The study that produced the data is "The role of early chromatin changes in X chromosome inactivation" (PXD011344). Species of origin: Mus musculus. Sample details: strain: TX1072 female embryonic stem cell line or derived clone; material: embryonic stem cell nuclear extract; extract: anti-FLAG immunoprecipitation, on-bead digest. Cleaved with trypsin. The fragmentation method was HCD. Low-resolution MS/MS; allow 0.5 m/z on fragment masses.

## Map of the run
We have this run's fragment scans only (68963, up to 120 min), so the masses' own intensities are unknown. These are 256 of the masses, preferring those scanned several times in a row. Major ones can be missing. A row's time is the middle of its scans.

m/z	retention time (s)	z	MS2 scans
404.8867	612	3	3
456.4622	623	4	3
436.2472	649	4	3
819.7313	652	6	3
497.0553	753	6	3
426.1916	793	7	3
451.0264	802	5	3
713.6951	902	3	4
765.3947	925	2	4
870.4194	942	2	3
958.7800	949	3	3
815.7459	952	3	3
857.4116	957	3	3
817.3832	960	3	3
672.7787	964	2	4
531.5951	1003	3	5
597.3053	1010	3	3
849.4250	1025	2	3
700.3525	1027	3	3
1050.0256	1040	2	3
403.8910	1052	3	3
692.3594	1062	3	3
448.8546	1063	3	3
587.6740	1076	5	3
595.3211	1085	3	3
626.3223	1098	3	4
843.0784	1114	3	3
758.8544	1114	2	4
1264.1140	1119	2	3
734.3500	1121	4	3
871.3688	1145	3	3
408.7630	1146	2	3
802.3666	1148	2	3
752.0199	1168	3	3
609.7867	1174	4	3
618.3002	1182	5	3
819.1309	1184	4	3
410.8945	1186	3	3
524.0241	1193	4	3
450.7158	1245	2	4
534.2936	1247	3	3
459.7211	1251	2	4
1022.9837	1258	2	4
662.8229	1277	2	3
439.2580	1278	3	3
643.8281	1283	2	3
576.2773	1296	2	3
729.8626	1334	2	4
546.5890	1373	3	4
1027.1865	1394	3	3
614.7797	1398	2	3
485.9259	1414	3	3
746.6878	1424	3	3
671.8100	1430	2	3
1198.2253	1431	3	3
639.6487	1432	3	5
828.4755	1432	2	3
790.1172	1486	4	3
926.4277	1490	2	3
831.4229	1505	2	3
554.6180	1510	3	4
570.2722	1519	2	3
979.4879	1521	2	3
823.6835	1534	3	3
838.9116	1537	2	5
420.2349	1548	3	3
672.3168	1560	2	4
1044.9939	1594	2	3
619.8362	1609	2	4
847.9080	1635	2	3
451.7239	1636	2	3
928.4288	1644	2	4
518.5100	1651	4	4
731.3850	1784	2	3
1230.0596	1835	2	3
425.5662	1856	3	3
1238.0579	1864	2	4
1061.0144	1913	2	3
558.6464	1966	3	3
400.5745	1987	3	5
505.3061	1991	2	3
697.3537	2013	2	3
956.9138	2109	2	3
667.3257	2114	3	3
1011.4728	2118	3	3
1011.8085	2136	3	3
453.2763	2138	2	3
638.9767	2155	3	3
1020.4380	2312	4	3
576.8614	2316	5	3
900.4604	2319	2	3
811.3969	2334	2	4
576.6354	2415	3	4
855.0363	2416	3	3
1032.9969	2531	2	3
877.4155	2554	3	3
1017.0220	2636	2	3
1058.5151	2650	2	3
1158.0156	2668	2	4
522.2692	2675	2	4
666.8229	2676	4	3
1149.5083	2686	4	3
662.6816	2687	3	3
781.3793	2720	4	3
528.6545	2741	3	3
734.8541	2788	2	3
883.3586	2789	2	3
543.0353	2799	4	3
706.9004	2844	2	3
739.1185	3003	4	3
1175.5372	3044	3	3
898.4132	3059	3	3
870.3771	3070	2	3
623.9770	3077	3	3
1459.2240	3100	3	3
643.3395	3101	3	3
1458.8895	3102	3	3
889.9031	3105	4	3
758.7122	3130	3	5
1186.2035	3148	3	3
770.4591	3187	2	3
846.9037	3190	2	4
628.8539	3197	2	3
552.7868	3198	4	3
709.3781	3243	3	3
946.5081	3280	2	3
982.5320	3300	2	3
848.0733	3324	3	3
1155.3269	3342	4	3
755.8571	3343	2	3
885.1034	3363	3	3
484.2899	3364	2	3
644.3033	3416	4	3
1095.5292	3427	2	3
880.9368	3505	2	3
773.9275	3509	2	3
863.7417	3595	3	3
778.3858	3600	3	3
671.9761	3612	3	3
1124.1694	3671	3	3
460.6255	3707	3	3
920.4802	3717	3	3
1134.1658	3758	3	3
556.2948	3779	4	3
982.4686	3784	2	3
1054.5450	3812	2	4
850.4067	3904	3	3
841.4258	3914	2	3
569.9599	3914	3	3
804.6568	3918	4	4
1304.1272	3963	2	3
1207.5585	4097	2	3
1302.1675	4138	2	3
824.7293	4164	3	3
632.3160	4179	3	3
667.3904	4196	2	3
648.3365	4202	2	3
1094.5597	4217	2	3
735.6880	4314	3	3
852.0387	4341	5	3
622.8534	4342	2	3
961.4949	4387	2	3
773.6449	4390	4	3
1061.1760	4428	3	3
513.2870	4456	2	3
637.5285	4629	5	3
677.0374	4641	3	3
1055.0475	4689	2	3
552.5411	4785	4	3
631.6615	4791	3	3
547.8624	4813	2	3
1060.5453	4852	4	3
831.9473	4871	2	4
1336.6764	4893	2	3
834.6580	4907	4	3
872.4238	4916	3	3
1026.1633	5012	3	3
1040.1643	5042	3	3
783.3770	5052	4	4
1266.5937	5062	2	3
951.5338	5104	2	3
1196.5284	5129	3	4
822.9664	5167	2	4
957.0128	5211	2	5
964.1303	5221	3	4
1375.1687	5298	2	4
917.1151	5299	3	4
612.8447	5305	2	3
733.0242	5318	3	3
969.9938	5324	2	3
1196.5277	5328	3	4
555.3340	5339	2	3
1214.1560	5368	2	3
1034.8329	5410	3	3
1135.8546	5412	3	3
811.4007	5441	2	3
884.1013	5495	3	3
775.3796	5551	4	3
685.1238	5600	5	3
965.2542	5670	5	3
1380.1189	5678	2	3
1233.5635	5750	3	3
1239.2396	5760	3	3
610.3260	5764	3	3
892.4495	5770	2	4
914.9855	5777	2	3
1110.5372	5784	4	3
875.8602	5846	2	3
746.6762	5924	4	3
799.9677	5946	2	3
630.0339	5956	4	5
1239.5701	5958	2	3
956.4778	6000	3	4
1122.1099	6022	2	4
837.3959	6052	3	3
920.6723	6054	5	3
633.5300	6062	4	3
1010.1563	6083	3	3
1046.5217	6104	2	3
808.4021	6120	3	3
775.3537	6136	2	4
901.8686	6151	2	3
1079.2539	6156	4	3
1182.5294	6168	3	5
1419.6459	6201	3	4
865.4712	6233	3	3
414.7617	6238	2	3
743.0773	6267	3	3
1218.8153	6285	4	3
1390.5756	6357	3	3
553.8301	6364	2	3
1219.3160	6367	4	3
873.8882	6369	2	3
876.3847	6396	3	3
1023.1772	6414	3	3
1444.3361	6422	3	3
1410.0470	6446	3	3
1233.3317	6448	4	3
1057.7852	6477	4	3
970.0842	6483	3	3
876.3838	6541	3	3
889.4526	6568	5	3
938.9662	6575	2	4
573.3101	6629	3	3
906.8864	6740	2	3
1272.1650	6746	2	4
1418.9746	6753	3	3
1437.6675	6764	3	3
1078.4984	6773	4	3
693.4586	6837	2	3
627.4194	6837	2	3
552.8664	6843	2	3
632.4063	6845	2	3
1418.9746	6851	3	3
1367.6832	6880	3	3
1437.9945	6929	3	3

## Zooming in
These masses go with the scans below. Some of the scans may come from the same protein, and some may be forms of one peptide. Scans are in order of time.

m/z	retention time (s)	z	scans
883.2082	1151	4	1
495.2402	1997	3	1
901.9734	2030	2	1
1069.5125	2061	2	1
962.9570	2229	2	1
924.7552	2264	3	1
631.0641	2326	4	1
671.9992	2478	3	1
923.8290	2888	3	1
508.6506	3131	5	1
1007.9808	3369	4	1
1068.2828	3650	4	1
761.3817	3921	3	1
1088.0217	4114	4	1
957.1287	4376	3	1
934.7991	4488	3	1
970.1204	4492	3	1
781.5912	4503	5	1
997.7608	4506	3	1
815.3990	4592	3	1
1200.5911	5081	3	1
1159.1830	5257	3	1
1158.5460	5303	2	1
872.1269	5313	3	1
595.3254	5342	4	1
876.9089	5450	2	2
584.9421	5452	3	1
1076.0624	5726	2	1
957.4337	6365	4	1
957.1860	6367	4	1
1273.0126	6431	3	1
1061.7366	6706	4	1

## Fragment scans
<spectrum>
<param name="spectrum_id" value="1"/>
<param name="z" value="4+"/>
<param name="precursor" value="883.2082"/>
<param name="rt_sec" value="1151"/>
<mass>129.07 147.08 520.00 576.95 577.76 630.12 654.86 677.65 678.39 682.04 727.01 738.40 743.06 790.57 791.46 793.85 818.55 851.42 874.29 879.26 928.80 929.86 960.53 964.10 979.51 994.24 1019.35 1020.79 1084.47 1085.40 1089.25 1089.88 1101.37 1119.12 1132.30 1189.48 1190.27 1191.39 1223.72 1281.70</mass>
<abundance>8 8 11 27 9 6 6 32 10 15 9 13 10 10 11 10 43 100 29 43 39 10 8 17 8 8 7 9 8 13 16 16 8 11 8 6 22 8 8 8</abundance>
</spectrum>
Ion assignments: 147.08 y1 | 960.53 y9 | 677.65 y13^2 | 964.10 y18^2 | 1084.47 y20^2 | 1189.48 y22^2 | 520.00 b9^2 | 576.95 b10^2 | 682.04 b12^2 | 738.40 b13^2 | 928.80 b16^2 | 1020.79 b18^2 | 1089.25 b19^2 | 791.46 b21^3 | 129.07 y1-H2O | 1132.30 y21-H2O^2
Proposed sequence: GPLRQTFTHNPLLQHDPSHPPKAPNSNNSSIK
Match probability: 90%

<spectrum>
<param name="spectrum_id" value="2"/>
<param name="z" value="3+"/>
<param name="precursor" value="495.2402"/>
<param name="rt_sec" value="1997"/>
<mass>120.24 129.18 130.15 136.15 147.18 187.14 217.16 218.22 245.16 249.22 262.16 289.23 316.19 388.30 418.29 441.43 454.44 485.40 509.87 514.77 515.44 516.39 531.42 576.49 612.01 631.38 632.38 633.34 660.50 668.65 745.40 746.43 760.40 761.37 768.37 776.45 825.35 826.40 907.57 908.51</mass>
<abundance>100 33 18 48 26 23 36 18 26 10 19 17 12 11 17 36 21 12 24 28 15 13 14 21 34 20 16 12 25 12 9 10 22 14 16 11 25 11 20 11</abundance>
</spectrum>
Ion assignments: 147.18 y1 | 218.22 y2 | 289.23 y3 | 388.30 y4 | 516.39 y5 | 631.38 y6 | 760.40 y7 | 907.57 y8 | 454.44 y8^2 | 576.49 y10^2 | 612.01 y11^2 | 262.16 b2 | 129.18 y1-H2O | 509.87 y9-H2O^2 | 245.16 b2-NH3 | 418.29 b7-H2O^2 | 316.19 y6^2 or b3-NH3 | 120.24 imm F | 761.37 y7 M+1 | 908.51 y8 M+1
Proposed sequence: FNADEFEDKVAAK
Match probability: 99%

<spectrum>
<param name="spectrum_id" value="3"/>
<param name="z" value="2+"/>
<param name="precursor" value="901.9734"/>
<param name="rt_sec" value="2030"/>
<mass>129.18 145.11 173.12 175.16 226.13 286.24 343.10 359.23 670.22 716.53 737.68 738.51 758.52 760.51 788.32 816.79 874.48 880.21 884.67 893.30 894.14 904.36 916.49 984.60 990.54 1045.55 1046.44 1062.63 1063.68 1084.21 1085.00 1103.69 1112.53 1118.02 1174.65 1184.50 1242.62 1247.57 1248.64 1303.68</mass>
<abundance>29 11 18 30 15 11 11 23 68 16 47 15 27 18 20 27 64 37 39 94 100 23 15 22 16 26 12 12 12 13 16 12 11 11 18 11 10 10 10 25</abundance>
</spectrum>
Ion assignments: 175.16 y1 | 1045.55 y9 | 1174.65 y10 | 1303.68 y11 | 984.60 b8 | 758.52 b6 or b13^2 | 893.30 prec-H2O^2 | 1046.44 y9 M+1
Proposed sequence: KELEEELLLSSEDLR
Match probability: 99%

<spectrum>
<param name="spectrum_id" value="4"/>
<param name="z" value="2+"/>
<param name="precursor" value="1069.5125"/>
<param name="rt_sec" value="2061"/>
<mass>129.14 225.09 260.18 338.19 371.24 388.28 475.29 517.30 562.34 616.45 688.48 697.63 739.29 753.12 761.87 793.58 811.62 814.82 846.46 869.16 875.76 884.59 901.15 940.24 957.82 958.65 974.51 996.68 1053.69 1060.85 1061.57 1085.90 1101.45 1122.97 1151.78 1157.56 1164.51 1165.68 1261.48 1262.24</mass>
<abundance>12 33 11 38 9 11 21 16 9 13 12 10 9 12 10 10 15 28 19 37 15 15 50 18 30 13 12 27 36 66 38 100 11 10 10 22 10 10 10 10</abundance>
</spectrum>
Ion assignments: 260.18 y2 | 388.28 y3 | 517.30 y4 | 616.45 y5 | 846.46 y7 | 974.51 y8 | 901.15 y15^2 | 957.82 y16^2 | 225.09 b2 | 338.19 b3 | 475.29 b4 | 562.34 b5 | 1164.51 b10 | 761.87 b13^2 | 996.68 b17^2 | 129.14 y1-H2O | 371.24 y3-NH3 | 1060.85 prec-H2O^2
Proposed sequence: SHIHSQCEELQTEVEQLK
Match probability: 99%

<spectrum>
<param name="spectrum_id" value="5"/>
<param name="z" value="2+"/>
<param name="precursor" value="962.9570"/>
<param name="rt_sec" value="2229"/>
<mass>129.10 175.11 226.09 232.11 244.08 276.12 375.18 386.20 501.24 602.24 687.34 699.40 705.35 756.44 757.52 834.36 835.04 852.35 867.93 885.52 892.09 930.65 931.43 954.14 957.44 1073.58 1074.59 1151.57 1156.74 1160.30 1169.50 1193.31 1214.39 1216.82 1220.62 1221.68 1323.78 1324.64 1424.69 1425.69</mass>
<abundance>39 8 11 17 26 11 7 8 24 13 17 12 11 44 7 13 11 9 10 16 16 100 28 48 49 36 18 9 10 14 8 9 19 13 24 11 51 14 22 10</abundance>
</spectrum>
Ion assignments: 175.11 y1 | 276.12 y2 | 375.18 y3 | 699.40 y6 | 756.44 y7 | 885.52 y8 | 1073.58 y10 | 1220.62 y11 | 1323.78 y12 | 1424.69 y13 | 892.09 y16^2 | 386.20 b4 | 501.24 b5 | 602.24 b6 | 705.35 b7 | 852.35 b8 | 1169.50 b11 | 687.34 b7-H2O | 834.36 b8-H2O | 1151.57 b11-H2O | 954.14 prec-H2O^2 | 757.52 y7 M+1 | 1074.59 y10 M+1 | 1221.68 y11 M+1 | 1324.64 y12 M+1 | 1425.69 y13 M+1
Proposed sequence: AADKDTCFSTEGPNLVTR
Match probability: 99%

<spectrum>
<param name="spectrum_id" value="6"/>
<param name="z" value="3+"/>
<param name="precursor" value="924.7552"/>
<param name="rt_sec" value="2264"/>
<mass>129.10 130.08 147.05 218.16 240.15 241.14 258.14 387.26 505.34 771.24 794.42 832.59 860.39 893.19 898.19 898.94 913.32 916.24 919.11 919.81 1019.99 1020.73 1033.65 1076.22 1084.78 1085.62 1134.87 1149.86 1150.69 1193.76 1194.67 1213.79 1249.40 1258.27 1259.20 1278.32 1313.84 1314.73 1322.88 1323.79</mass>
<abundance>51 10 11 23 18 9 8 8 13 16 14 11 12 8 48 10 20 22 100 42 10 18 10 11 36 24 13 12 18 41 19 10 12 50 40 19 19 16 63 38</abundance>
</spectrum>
Ion assignments: 147.05 y1 | 218.16 y2 | 505.34 y5 | 794.42 y8 | 832.59 y17^2 | 898.19 y18^2 | 1019.99 y20^2 | 1084.78 y21^2 | 1149.86 y22^2 | 1193.76 y23^2 | 1258.27 y24^2 | 1322.88 y25^2 | 258.14 b2 | 387.26 b3 | 1033.65 b19^2 | 1134.87 b21^2 | 1213.79 b23^2 | 1278.32 b24^2 | 129.10 y1-H2O | 240.15 b2-H2O | 1076.22 b20-H2O^2 or y21-NH3^2 | 1313.84 b25^2 or y25-H2O^2 | 919.11 prec-H2O^3
Proposed sequence: KEESMEEDMGVRNGTATLSCVGTEAK
Match probability: 99%

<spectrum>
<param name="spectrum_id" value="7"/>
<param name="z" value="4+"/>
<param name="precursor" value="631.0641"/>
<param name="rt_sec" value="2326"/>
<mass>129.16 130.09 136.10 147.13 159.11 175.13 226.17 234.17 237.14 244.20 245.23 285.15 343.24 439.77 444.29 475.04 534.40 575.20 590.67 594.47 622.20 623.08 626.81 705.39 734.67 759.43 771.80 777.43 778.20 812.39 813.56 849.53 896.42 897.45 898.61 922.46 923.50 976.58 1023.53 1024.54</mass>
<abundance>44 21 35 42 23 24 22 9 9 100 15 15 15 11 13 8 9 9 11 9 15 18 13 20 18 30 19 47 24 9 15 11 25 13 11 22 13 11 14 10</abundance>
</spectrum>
Ion assignments: 147.13 y1 | 244.20 y2 | 343.24 y3 | 444.29 y4 | 759.43 y6 | 922.46 y7 | 1023.53 y8 | 813.56 y13^2 | 812.39 y21^3 | 175.13 b2 | 896.42 b9 | 129.16 y1-H2O | 226.17 y2-H2O | 285.15 b3-H2O | 626.81 prec-H2O^4 | 136.10 imm Y | 159.11 imm W | 897.45 b9 M+1 | 923.50 y7 M+1 | 1024.54 y8 M+1
Proposed sequence: SSQQASHVAPKETFTYEWTVPK
Match probability: 99%

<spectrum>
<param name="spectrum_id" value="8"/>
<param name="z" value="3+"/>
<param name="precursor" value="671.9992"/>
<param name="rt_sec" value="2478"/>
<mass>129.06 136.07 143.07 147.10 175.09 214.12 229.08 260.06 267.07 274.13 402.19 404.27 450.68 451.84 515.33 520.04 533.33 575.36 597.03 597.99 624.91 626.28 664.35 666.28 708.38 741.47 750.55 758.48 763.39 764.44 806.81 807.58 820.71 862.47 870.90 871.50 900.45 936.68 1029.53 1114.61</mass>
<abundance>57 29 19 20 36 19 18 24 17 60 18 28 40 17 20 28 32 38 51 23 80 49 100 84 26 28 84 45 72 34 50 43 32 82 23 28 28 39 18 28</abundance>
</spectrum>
Ion assignments: 175.09 y1 | 404.27 y4 | 533.33 y5 | 664.35 y6 | 763.39 y7 | 900.45 y8 | 1029.53 y9 | 750.55 y13^2 | 806.81 y14^2 | 870.90 y15^2 | 936.68 y16^2 | 624.91 y16^3 | 143.07 b2 | 274.13 b3 | 402.19 b4 | 758.48 b7 | 1114.61 b10 | 626.28 b11^2 | 515.33 b5 or y9^2 | 666.28 prec-H2O^3 | 764.44 y7 M+1
Proposed sequence: AAMQLKDVQEHVMEAASR
Match probability: 99%

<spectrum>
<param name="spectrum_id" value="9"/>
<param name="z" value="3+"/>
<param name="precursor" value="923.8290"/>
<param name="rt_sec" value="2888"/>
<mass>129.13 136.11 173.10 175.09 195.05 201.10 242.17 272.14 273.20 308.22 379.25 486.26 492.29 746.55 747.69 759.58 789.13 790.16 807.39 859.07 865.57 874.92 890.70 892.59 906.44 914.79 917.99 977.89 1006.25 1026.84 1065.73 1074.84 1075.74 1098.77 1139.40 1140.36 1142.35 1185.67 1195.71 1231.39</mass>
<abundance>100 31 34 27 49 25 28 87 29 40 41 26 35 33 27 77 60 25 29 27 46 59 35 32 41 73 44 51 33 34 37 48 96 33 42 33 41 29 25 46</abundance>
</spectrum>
Ion assignments: 486.26 y5 | 789.13 y15^2 | 874.92 y17^2 | 1026.84 y20^2 | 1074.84 y21^2 | 1139.40 y22^2 | 1195.71 y23^2 | 1231.39 y24^2 | 859.07 y25^3 | 195.05 b2 | 308.22 b3 | 379.25 b4 | 492.29 b5 | 1098.77 b21^2 | 1142.35 b22^2
Proposed sequence: GHLALKPFGVGDGPPRPLKEESPAGLE at M+1
Match probability: 90%

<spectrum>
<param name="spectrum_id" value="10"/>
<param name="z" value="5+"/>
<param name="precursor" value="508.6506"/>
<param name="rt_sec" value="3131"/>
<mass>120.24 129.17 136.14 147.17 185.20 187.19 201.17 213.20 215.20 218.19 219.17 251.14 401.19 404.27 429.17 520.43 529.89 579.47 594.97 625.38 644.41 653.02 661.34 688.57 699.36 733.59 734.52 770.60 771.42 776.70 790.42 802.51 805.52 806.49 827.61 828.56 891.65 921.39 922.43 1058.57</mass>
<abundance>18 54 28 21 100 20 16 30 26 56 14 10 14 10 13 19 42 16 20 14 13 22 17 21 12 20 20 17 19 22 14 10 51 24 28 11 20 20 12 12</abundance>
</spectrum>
Ion assignments: 147.17 y1 | 218.19 y2 | 404.27 y4 | 661.34 y6 | 790.42 y7 | 921.39 y8 | 1058.57 y9 | 529.89 y9^2 | 579.47 y10^2 | 653.02 y11^2 | 688.57 y12^2 | 827.61 y14^2 | 891.65 y15^2 | 594.97 y15^3 | 699.36 y18^3 | 733.59 y19^3 | 776.70 y20^3 | 213.20 b2 | 129.17 y1-H2O | 201.17 y2-NH3 | 185.20 a2 | 120.24 imm F | 136.14 imm Y | 922.43 y8 M+1
Proposed sequence: VIECDVVKDYAFVHMEKEADAK
Match probability: 99%

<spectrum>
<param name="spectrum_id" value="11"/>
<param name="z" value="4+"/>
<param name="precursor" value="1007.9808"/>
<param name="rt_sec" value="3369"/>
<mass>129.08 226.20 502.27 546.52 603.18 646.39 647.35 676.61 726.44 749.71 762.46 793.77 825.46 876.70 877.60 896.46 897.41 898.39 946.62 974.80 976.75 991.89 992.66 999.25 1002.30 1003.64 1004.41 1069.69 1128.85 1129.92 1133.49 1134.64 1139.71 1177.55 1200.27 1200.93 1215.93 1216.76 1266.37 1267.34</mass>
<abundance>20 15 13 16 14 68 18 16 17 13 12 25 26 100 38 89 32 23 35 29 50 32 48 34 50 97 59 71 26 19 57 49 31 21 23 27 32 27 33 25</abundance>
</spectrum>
Ion assignments: 646.39 y6 | 876.70 y16^2 | 976.75 y18^2 | 1069.69 y19^2 | 1215.93 y21^2 | 1266.37 y22^2 | 1200.27 y32^3 | 502.27 b5 | 726.44 b7 | 825.46 b8 | 896.46 b9 | 676.61 b13^2 | 749.71 b14^2 | 946.62 b17^2 | 1139.71 b20^2 | 1128.85 b30^3 | 129.08 y1-H2O | 1003.64 prec-H2O^4 | 647.35 y6 M+1 | 897.41 b9 M+1
Proposed sequence: SSQQASHVAPKETFTYEWTVPKEM[+15.9949]GPTYADPVCLSK
Match probability: 90%

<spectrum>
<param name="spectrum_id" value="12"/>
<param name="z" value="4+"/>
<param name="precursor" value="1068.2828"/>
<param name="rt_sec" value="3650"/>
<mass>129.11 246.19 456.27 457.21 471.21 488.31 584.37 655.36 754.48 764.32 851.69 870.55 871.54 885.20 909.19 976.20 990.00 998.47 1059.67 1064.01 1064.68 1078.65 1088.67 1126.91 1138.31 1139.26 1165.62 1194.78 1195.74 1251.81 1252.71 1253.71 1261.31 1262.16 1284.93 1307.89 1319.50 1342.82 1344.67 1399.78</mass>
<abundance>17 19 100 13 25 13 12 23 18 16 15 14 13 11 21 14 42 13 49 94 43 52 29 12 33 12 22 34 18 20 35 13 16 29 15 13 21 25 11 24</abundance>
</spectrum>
Ion assignments: 246.19 y2 | 488.31 y4 | 870.55 y8 | 998.47 y9 | 885.20 y16^2 | 1284.93 y23^2 | 976.20 y26^3 | 1059.67 y28^3 | 471.21 b4 | 764.32 b7 | 1344.67 b12 | 851.69 b15^2 | 1088.67 b19^2 | 1138.31 b20^2 | 1194.78 b21^2 | 1307.89 b23^2 | 1078.65 y10-NH3 | 129.11 a1 or y1-H2O | 909.19 b16^2 or b24-H2O^3
Proposed sequence: RLSNPPVENSSYKNDDDEDVIILEENSTPKPAVDLEVK at M+1
Match probability: 75%
Other contenders: RLSNPPVENSSYKN[+0.9840]DDDEDVIILEENSTPKPAVDLEVK [5%]; other [20%]
Deamidation and a 13C precursor both add about 1 Da.

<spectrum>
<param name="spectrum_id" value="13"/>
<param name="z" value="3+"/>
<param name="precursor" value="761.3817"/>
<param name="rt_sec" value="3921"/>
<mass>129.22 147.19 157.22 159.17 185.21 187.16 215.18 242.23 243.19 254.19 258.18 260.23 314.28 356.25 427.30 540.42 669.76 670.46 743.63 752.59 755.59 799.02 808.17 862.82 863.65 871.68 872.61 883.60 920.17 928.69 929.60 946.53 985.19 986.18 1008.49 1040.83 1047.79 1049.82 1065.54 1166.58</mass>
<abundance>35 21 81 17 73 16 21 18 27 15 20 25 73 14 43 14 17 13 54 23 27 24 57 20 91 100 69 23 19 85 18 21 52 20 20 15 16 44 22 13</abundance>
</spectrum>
Ion assignments: 147.19 y1 | 260.23 y2 | 1008.49 y9 | 669.76 y12^2 | 743.63 y13^2 | 808.17 y14^2 | 928.69 y16^2 | 985.19 y17^2 | 1049.82 y18^2 | 185.21 b2 | 314.28 b3 | 427.30 b4 | 540.42 b5 | 129.22 y1-H2O | 242.23 y2-H2O | 243.19 y2-NH3 | 799.02 y14-H2O^2 | 157.22 a2 | 871.68 y8 or y15^2
Proposed sequence: AIELLQEFSDQHPENAAEIK
Match probability: 99%

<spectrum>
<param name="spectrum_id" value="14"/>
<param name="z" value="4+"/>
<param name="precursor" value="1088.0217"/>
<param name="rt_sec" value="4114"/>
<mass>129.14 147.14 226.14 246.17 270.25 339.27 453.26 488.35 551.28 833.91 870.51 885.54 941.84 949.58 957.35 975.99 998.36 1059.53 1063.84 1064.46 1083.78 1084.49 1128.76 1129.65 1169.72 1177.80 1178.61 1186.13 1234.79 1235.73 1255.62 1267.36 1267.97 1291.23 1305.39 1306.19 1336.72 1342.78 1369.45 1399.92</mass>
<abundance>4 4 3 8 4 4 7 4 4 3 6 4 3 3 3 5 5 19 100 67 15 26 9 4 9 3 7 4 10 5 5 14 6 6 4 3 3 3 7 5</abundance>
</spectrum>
Ion assignments: 147.14 y1 | 246.17 y2 | 488.35 y4 | 870.51 y8 | 1169.72 y21^2 | 1267.36 y34^3 | 270.25 b2 | 551.28 b4 | 833.91 b14^2 | 1128.76 b19^2 | 1291.23 b22^2 | 339.27 b3-H3PO4 | 453.26 b4-H3PO4 | 957.35 b17-H3PO4^2 | 1059.53 a9 or y28^3 | 1234.79 b21^2 or y33^3 | 1063.84 prec-H3PO4^4 | 1083.78 prec-H2O^4
Proposed sequence: RLS[+79.9663]NPPVENSSYKNDDDEDVIILEENSTPKPAVDLEVK
Match probability: 55%
Other contenders: RLSNPPVENS[+79.9663]SYKNDDDEDVIILEENSTPKPAVDLEVK [10%]; RLSNPPVENSS[+79.9663]YKNDDDEDVIILEENSTPKPAVDLEVK [10%]; RLSNPPVENSSY[+79.9663]KNDDDEDVIILEENSTPKPAVDLEVK [10%]; other [15%]
Localization is not certain.

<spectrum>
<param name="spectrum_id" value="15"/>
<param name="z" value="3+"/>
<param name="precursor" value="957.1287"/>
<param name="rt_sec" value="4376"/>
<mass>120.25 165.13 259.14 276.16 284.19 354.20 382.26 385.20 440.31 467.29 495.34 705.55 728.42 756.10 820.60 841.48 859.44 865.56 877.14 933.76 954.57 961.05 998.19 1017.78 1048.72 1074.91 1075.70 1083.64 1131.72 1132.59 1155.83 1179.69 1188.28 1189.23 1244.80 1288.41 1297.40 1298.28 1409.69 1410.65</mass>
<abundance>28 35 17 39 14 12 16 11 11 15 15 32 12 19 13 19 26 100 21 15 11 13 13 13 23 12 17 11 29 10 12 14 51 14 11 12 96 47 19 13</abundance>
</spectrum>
Ion assignments: none made
Proposed sequence: unidentified

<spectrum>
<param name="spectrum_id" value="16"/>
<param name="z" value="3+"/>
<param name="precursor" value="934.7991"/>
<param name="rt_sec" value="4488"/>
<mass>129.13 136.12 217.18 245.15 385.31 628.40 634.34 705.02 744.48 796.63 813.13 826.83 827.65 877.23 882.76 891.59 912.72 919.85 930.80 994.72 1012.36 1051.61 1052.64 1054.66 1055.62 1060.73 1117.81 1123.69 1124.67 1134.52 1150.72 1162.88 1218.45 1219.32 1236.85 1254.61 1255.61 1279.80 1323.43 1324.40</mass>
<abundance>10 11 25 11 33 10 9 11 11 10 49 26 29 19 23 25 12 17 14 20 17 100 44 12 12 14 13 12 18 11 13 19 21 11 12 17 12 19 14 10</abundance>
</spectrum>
Ion assignments: 1051.61 y10 | 1150.72 y11 | 1060.73 y20^2 | 1134.52 y21^2 | 1162.88 y22^2 | 1279.80 y24^2 | 245.15 b2 | 826.83 b15^2 | 129.13 y1-H2O | 217.18 a2 | 136.12 imm Y | 1052.64 y10 M+1
Proposed sequence: MLSFGFSDKVTMNGHVPVGLYGNGFK
Match probability: 90%

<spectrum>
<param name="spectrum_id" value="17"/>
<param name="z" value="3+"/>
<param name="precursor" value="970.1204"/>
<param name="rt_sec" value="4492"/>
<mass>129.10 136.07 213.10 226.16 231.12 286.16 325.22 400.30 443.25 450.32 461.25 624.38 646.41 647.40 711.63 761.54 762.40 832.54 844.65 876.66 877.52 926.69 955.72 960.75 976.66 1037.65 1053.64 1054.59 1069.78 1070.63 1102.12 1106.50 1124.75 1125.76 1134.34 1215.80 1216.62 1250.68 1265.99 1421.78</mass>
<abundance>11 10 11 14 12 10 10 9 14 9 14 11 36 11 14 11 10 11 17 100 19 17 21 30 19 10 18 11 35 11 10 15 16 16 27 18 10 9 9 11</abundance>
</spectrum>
Relative to scan 11, this peptide measures about 1120.55 Da lighter. Shared peaks include scan 11's y6, y16^2, y18^2, y19^2, y21^2 and y22^2.
Ion assignments: 450.32 y4 | 646.41 y6 | 761.54 y7 | 832.54 y8 | 1250.68 y12 | 876.66 y16^2 | 976.66 y18^2 | 1069.78 y19^2 | 1134.34 y20^2 | 1215.80 y21^2 | 1265.99 y22^2 | 844.65 y22^3 | 231.12 b2 | 129.10 y1-H2O | 213.10 b2-H2O | 461.25 b4-H2O | 624.38 b5-H2O | 136.07 imm Y | 647.40 y6 M+1
Proposed sequence: ETFTYEWTVPKEM[+15.9949]GPTYADPVCLSK
Match probability: 99%

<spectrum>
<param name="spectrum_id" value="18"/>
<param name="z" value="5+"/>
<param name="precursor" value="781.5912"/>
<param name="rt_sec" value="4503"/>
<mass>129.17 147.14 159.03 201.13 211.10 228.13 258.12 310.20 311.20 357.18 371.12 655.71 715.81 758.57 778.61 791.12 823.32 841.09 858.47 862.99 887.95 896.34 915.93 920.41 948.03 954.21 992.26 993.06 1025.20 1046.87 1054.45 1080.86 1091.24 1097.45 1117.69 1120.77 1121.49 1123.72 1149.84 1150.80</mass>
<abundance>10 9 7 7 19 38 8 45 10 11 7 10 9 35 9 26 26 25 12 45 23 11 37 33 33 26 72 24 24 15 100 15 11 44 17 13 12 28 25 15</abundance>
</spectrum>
Ion assignments: 147.14 y1 | 310.20 y2 | 1054.45 y8 | 1046.87 y17^2 | 896.34 y22^3 | 992.26 y25^3 | 1025.20 y26^3 | 1120.77 y29^3 | 228.13 b2 | 357.18 b3 | 1117.69 b11 | 129.17 y1-H2O | 211.10 b2-NH3
Proposed sequence: VQETSAESVDATSHQLQELRSELLVVTQERDDYK
Match probability: 90%

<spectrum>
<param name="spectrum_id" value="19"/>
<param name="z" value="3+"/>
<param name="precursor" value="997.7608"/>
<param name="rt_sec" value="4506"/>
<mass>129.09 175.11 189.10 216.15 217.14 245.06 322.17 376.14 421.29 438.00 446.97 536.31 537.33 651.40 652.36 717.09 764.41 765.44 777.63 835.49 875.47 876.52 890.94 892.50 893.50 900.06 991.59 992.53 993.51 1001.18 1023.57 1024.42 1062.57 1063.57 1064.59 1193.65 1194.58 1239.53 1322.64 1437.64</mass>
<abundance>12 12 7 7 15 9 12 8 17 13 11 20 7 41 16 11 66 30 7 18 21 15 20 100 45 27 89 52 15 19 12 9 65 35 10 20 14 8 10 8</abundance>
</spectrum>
Ion assignments: 175.11 y1 | 322.17 y2 | 421.29 y3 | 536.31 y4 | 651.40 y5 | 764.41 y6 | 892.50 y7 | 446.97 y7^2 | 991.59 y8 | 1062.57 y9 | 1193.65 y21^2 | 217.14 b2 | 1001.18 b19^2 | 875.47 y7-NH3 | 189.10 a2 | 537.33 y4 M+1 | 652.36 y5 M+1 | 765.44 y6 M+1 | 876.52 y7-NH3 M+1 | 893.50 y7 M+1 | 1063.57 y9 M+1
Proposed sequence: SECSQAS[-18.0106]CTESKSEVDEM[+15.9949]AVQLDDVFR
Match probability: 15%
Other contenders: SECSQASCTE[-18.0106]SKSEVDEM[+15.9949]AVQLDDVFR [10%]; SECSQASCT[-18.0106]ESKSEVDEM[+15.9949]AVQLDDVFR [10%]; other [65%]
Localization is not certain.

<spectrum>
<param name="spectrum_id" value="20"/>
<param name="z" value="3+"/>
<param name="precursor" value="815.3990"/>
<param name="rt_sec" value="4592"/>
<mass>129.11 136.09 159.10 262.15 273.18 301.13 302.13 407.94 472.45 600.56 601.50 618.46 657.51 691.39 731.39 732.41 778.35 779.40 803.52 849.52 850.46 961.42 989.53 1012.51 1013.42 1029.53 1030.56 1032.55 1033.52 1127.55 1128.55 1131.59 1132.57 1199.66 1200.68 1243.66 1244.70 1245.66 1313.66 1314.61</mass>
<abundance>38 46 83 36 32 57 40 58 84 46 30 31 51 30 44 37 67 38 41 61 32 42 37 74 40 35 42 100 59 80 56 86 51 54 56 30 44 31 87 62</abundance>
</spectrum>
Ion assignments: 691.39 y6 | 778.35 y7 | 849.52 y8 | 1012.51 y9 | 1127.55 y10 | 1313.66 y11 | 657.51 y11^2 | 301.13 b2 | 731.39 b6 | 961.42 b8 | 1032.55 b9 | 1131.59 b10 | 129.11 y1-H2O | 273.18 a2 | 136.09 imm Y | 159.10 imm W | 779.40 y7 M+1 | 850.46 y8 M+1 | 1013.42 y9 M+1 | 1033.52 b9 M+1 | 1128.55 y10 M+1 | 1132.57 b10 M+1 | 1314.61 y11 M+1
Proposed sequence: HYFIGITEAVWDYASGTEEKK
Match probability: 99%

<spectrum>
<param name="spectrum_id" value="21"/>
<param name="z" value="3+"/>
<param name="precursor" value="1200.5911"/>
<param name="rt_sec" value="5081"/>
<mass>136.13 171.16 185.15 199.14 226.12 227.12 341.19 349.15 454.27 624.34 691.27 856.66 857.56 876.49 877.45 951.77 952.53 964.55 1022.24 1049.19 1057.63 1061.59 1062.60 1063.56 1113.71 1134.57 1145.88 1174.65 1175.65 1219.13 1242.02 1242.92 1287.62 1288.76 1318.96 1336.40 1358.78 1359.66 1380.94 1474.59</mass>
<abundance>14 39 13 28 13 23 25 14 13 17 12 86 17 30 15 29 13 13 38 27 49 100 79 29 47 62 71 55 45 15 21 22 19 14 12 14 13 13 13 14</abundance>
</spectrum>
Ion assignments: 349.15 y3 | 691.27 y6 | 876.49 y8 | 1061.59 y10 | 1174.65 y11 | 1287.62 y12 | 1358.78 y13 | 1049.19 y20^2 | 1113.71 y21^2 | 964.55 y27^3 | 1474.59 y28^2 | 1134.57 y32^3 | 199.14 b2 | 171.16 a2 | 624.34 a6 | 136.13 imm Y | 877.45 y8 M+1 | 1062.60 y10 M+1 | 1175.65 y11 M+1 | 1288.76 y12 M+1 | 1359.66 y13 M+1
Proposed sequence: VVPENLGLQEGTHELCYNAACALIGQGQLTQAMK
Match probability: 90%

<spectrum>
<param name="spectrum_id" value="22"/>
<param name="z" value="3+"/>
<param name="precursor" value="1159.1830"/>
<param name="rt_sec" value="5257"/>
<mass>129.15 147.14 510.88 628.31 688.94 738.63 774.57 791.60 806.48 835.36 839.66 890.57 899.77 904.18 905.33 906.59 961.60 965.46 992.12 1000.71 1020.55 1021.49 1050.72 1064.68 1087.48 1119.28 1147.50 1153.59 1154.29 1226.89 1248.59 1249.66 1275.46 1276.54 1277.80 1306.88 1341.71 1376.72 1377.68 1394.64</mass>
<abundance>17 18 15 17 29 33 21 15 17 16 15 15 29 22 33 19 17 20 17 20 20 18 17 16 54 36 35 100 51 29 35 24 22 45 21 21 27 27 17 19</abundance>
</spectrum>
Ion assignments: none made
Proposed sequence: no peptide assigned

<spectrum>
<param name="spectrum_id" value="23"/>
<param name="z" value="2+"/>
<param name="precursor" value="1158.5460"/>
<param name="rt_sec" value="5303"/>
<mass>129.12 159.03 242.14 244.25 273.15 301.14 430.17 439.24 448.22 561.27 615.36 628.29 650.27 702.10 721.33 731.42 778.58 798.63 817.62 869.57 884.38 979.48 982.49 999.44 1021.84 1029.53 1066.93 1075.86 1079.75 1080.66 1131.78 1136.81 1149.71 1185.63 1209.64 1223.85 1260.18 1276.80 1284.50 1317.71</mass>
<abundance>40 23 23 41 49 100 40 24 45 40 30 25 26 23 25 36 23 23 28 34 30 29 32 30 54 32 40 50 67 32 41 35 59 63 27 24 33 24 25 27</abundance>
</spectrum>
Compared with scan 20, this peptide measures about 128.10 Da lighter. The peaks in common include scan 20's b2 and b6. Moved by the same mass: scan 20's y7 to 650.27 (y6 here), y8 to 721.33 (y7 here), y9 to 884.38 (y8 here), y10 to 999.44 (y9 here), y11 to 1185.63 (y10 here).
Ion assignments: 650.27 y6 | 721.33 y7 | 884.38 y8 | 999.44 y9 | 1185.63 y10 | 1284.50 y11 | 301.14 b2 | 448.22 b3 | 561.27 b4 | 731.42 b6 | 1317.71 b11 | 798.63 b13^2 | 129.12 y1-H2O | 430.17 b3-H2O | 273.15 a2 | 1149.71 prec-H2O^2 | 159.03 imm W
Proposed sequence: HYFIGITEAVWDYASGTEEK
Match probability: 99%

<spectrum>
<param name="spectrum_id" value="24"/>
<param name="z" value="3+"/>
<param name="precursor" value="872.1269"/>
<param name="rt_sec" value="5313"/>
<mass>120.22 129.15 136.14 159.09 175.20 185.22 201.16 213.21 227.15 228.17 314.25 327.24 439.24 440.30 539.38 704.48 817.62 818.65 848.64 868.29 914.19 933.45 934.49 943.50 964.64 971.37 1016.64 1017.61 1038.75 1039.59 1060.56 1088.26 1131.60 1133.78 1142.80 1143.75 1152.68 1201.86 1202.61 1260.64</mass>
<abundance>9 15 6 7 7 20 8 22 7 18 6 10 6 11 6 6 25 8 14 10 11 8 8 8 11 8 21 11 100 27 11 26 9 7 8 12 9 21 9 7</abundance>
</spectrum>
Ion assignments: 175.20 y1 | 1016.64 y9 | 1131.60 y10 | 1260.64 y11 | 1038.75 y18^2 | 1088.26 y19^2 | 1201.86 y21^2 | 213.21 b2 | 440.30 b4 | 539.38 b5 | 185.22 a2 | 848.64 b15^2 or y7 | 159.09 imm W | 1017.61 y9 M+1
Proposed sequence: IVVQVPSTWCLKEDPATMSLLQR
Match probability: 90%

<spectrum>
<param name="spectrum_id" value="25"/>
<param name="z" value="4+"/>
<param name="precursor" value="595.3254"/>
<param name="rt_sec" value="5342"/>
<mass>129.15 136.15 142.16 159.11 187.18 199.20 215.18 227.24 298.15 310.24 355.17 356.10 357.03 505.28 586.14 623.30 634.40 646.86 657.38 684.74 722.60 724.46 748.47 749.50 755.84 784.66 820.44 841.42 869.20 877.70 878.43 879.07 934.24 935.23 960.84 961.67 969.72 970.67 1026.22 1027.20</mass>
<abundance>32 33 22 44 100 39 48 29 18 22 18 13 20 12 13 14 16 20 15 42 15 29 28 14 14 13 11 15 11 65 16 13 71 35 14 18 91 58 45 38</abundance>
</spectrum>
Ion assignments: 505.28 y4 | 634.40 y5 | 748.47 y6 | 784.66 y12^2 | 877.70 y14^2 | 934.24 y15^2 | 623.30 y15^3 | 969.72 y16^2 | 646.86 y16^3 | 1026.22 y17^2 | 684.74 y17^3 | 755.84 y19^3 | 215.18 b2 | 129.15 y1-H2O | 310.24 b3-H2O | 187.18 a2 | 136.15 imm Y | 159.11 imm W | 749.50 y6 M+1
Proposed sequence: LTILALGEKLNDYWNEMKVK
Match probability: 99%

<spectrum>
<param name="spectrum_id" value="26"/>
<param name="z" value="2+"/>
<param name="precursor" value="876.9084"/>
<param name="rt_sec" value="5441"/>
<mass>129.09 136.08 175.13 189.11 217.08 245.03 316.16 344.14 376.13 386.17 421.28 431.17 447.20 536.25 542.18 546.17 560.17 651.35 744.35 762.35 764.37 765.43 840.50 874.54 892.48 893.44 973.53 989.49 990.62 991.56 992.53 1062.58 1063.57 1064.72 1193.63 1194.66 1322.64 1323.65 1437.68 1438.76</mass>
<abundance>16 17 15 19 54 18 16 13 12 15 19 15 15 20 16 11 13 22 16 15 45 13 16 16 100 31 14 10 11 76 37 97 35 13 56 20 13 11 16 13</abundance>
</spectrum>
Ion assignments: 175.13 y1 | 421.28 y3 | 536.25 y4 | 651.35 y5 | 764.37 y6 | 892.48 y7 | 991.56 y8 | 1062.58 y9 | 1193.63 y10 | 1322.64 y11 | 1437.68 y12 | 217.08 b2 | 316.16 b3 | 431.17 b4 | 560.17 b5 | 762.35 b7 | 989.49 b9 | 874.54 y7-H2O | 973.53 y8-H2O | 542.18 b5-H2O | 744.35 b7-H2O | 189.11 a2 | 765.43 y6 M+1 | 893.44 y7 M+1 | 992.53 y8 M+1 | 1063.57 y9 M+1 | 1194.66 y10 M+1 | 1323.65 y11 M+1 | 1438.76 y12 M+1
Proposed sequence: SEVDEMAVQLDDVFR
Match probability: 99%

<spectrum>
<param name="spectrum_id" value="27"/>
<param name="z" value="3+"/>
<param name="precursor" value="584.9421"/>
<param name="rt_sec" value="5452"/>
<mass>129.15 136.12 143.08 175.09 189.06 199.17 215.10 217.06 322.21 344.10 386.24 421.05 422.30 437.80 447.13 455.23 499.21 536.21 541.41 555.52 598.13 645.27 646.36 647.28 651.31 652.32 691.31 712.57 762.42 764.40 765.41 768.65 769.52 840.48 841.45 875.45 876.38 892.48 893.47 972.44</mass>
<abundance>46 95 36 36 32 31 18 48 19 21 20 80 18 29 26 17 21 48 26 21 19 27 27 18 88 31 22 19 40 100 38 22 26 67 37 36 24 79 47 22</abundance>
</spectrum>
Same neutral mass as scan 26, in a different charge state and at about the same time. Shared peaks include scan 26's b2, b7, y1, y4, y5, y6 and y7.
Ion assignments: 175.09 y1 | 322.21 y2 | 536.21 y4 | 651.31 y5 | 764.40 y6 | 892.48 y7 | 447.13 y7^2 | 217.06 b2 | 691.31 b6 | 762.42 b7 | 437.80 y7-H2O^2 | 422.30 b8-H2O^2 | 189.06 a2 | 652.32 y5 M+1 | 765.41 y6 M+1 | 893.47 y7 M+1
Proposed sequence: SEVDEMAVQLDDVFR
Match probability: 99%

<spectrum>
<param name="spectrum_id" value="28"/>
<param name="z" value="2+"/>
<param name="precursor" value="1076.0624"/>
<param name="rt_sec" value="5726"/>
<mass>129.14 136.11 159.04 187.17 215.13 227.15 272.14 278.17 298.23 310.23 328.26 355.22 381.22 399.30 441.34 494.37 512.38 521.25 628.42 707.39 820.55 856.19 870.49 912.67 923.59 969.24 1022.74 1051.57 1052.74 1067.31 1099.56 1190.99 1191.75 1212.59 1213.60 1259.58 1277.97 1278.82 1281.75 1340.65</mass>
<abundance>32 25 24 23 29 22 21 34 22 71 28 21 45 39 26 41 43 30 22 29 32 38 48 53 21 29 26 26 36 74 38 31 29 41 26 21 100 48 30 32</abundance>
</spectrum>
Compared with scan 25, this peptide measures about 227.16 Da lighter. Shared peaks include scan 25's b2. Moved by the same mass, divided by the ion's charge: that scan's y4 to 278.17 (y2 here), y6 to 521.25 (y4 here), y15^2 to 820.55 (y13^2 here), y16^2 to 856.19 (y14^2 here), y17^2 to 912.67 (y15^2 here).
Ion assignments: 278.17 y2 | 521.25 y4 | 707.39 y5 | 870.49 y6 | 1099.56 y8 | 1212.59 y9 | 1340.65 y10 | 820.55 y13^2 | 856.19 y14^2 | 912.67 y15^2 | 969.24 y16^2 | 215.13 b2 | 328.26 b3 | 441.34 b4 | 512.38 b5 | 1052.74 b10 | 1281.75 b12 | 129.14 y1-H2O | 310.23 b3-H2O | 494.37 b5-H2O | 187.17 a2 | 1067.31 prec-H2O^2 | 136.11 imm Y | 159.04 imm W | 1213.60 y9 M+1
Proposed sequence: LTILALGEKLNDYWNEMK
Match probability: 99%

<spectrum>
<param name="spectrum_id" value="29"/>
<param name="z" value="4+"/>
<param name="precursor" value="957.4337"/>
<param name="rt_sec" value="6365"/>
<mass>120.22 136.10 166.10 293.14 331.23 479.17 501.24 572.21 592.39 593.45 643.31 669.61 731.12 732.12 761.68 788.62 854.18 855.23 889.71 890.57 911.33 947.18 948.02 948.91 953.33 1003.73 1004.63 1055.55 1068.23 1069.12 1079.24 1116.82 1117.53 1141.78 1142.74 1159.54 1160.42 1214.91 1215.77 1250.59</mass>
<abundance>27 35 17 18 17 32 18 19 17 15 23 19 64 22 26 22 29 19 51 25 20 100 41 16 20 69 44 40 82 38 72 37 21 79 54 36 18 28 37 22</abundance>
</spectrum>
Ion assignments: 331.23 y2 | 166.10 y2^2 | 731.12 y12^2 | 788.62 y13^2 | 854.18 y14^2 | 889.71 y15^2 | 947.18 y16^2 | 1003.73 y17^2 | 669.61 y17^3 | 1068.23 y18^2 | 1141.78 y19^2 | 761.68 y19^3 | 1214.91 y20^2 | 1079.24 y27^3 | 1116.82 y28^3 | 1159.54 y29^3 | 479.17 b4 | 592.39 b5 | 1250.59 b11 | 911.33 b15^2 | 120.22 imm F | 136.10 imm Y
Proposed sequence: ADYEIASKEQDFFFELDAMDHLQSFIADCDRR at M+1
Match probability: 80%
Other contenders: ADYEIASKEQDFFFELDAMDHLQ[+0.9840]SFIADCDRR [5%]; other [15%]
Deamidation and a 13C precursor both add about 1 Da.

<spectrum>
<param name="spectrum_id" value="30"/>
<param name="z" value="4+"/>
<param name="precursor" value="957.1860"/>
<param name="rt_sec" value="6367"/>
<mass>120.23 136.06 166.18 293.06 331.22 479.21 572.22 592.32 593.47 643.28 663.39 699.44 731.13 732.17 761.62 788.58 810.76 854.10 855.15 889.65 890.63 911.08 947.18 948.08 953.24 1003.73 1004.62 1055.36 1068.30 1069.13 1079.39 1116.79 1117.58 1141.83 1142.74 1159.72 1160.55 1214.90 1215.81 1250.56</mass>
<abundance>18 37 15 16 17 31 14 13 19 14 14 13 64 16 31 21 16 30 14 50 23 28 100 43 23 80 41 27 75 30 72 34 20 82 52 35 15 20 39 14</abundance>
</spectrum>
Ion assignments: 331.22 y2 | 166.18 y2^2 | 731.13 y12^2 | 788.58 y13^2 | 854.10 y14^2 | 889.65 y15^2 | 947.18 y16^2 | 1003.73 y17^2 | 1068.30 y18^2 | 1141.83 y19^2 | 761.62 y19^3 | 1214.90 y20^2 | 810.76 y20^3 | 1055.36 y26^3 | 1116.79 y28^3 | 1159.72 y29^3 | 479.21 b4 | 592.32 b5 | 663.39 b6 | 1250.56 b11 | 699.44 b12^2 | 911.08 b15^2 | 120.23 imm F | 136.06 imm Y
Proposed sequence: ADYEIASKEQDFFFELDAMDHLQSFIADCDRR
Match probability: 90%

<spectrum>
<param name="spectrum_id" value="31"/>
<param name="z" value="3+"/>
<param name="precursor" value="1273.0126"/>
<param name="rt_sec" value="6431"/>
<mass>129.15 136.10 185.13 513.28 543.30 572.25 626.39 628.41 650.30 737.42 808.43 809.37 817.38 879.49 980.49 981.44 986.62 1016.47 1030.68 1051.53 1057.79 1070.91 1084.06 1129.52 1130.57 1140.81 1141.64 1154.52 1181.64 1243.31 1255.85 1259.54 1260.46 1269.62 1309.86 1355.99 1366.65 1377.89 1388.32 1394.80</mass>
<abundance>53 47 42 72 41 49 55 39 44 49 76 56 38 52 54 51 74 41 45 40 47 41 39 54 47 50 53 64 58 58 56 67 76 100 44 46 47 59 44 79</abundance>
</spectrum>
Ion assignments: 986.62 y9 | 1057.79 y10 | 1259.54 y23^2 | 513.28 b5 | 626.39 b6 | 136.10 imm Y
Proposed sequence: TAVQLLFGQAGLVVVDTAQIENKEAYAPQISLEGSR at M+1
Match probability: 50%
Other contenders: other [50%]

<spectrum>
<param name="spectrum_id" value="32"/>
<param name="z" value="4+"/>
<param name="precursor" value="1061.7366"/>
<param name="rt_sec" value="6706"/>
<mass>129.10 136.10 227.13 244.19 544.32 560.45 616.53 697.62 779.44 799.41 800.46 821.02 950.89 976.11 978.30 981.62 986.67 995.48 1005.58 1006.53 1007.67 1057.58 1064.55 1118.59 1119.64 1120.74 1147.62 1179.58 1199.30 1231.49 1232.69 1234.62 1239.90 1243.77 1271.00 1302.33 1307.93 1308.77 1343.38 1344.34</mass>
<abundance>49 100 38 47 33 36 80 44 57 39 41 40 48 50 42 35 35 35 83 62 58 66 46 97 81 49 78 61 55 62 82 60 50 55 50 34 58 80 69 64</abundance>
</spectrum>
Ion assignments: 244.19 y2 | 1308.77 y23^2 | 779.44 b6 | 1005.58 b8 | 1118.59 b9 | 1231.49 b10 | 616.53 b10^2 | 129.10 y1-H2O | 1057.58 prec-H2O^4 | 136.10 imm Y | 1006.53 b8 M+1 | 1119.64 b9 M+1
Proposed sequence: HPYFYAPELLYYAEQYNEILTQCCAEADKESCLTPK
Match probability: 90%

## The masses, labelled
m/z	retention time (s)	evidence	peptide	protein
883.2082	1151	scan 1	GPLRQTFTHNPLLQHDPSHPPKAPNSNNSSIK	Oxa1l
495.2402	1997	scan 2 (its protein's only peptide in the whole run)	FNADEFEDKVAAK	Rpl10l (rests on one peptide)
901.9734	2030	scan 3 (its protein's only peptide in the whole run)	KELEEELLLSSEDLR	Bcar3 (rests on one peptide)
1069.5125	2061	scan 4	SHIHSQCEELQTEVEQLK	Morc3
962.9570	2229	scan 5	AADKDTCFSTEGPNLVTR	Alb
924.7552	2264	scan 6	KEESMEEDMGVRNGTATLSCVGTEAK	Morc3
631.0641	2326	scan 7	SSQQASHVAPKETFTYEWTVPK	a variant or close relative of Cp
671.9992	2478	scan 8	AAMQLKDVQEHVMEAASR	Garre1
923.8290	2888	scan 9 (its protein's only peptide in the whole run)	GHLALKPFGVGDGPPRPLKEESPAGLE at M+1	Znf48 (rests on one peptide)
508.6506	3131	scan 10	VIECDVVKDYAFVHMEKEADAK	Rbm14
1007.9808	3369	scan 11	SSQQASHVAPKETFTYEWTVPKEM[+15.9949]GPTYADPVCLSK	a variant or close relative of Cp
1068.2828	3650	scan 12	RLSNPPVENSSYKNDDDEDVIILEENSTPKPAVDLEVK at M+1 (uncertain)	Morc3
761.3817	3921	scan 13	AIELLQEFSDQHPENAAEIK	Srp72
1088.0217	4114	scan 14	RLS[+79.9663]NPPVENSSYKNDDDEDVIILEENSTPKPAVDLEVK (site uncertain)	Morc3
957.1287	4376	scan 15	unassigned	-
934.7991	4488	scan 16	MLSFGFSDKVTMNGHVPVGLYGNGFK	Morc3
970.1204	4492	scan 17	ETFTYEWTVPKEM[+15.9949]GPTYADPVCLSK	Cp
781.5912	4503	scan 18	VQETSAESVDATSHQLQELRSELLVVTQERDDYK	Morc3
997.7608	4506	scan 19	SECSQAS[-18.0106]CTESKSEVDEM[+15.9949]AVQLDDVFR (only a guess)	Morc3, if the peptide is right
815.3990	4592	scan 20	HYFIGITEAVWDYASGTEEKK	Cp
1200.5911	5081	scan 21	VVPENLGLQEGTHELCYNAACALIGQGQLTQAMK	Srp72
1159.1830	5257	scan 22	unassigned	-
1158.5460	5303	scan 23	HYFIGITEAVWDYASGTEEK	Cp
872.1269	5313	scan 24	IVVQVPSTWCLKEDPATMSLLQR	Garre1
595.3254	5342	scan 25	LTILALGEKLNDYWNEMKVK	Morc3
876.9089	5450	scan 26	SEVDEMAVQLDDVFR	Morc3
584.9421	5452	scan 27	SEVDEMAVQLDDVFR	Morc3
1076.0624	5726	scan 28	LTILALGEKLNDYWNEMK	Morc3
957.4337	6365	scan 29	ADYEIASKEQDFFFELDAMDHLQSFIADCDRR at M+1 (uncertain)	Luc7l2
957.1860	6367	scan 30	ADYEIASKEQDFFFELDAMDHLQSFIADCDRR	Luc7l2
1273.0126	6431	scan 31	TAVQLLFGQAGLVVVDTAQIENKEAYAPQISLEGSR at M+1 (uncertain)	Garre1, if the peptide is right
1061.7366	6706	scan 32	HPYFYAPELLYYAEQYNEILTQCCAEADKESCLTPK	Alb

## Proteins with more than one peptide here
- Scans 4, 6, 12, 14, 16, 18, 25, 26, 27 and 28: 8 peptides of MORC family CW-type zinc finger protein 3 (Morc3, F7BJB9). These scans cover residues 80-105, 369-388, 561-598, 658-717, 810-824 and 848-865 of its 942 residues. Scan 19 may belong here too.
- Scans 5 and 32: 2 peptides of Albumin (Alb, P07724). These scans cover residues 170-205 and 585-602 of its 608 residues.
- Scans 7, 11, 17, 20 and 23: 5 peptides of Ceruloplasmin (Cp, Q61147) or of its close relatives.
- Scans 8 and 24: 2 peptides of Granule associated Rac and RHOG effector 1 (Garre1, Q8C5X1). These scans cover residues 113-130 and 442-464 of its 1059 residues. Scan 31 may belong here too.
- Scans 13 and 21: 2 peptides of Signal recognition particle subunit SRP72 (Srp72, F8VQC1). These scans cover residues 164-197 and 357-376 of its 671 residues.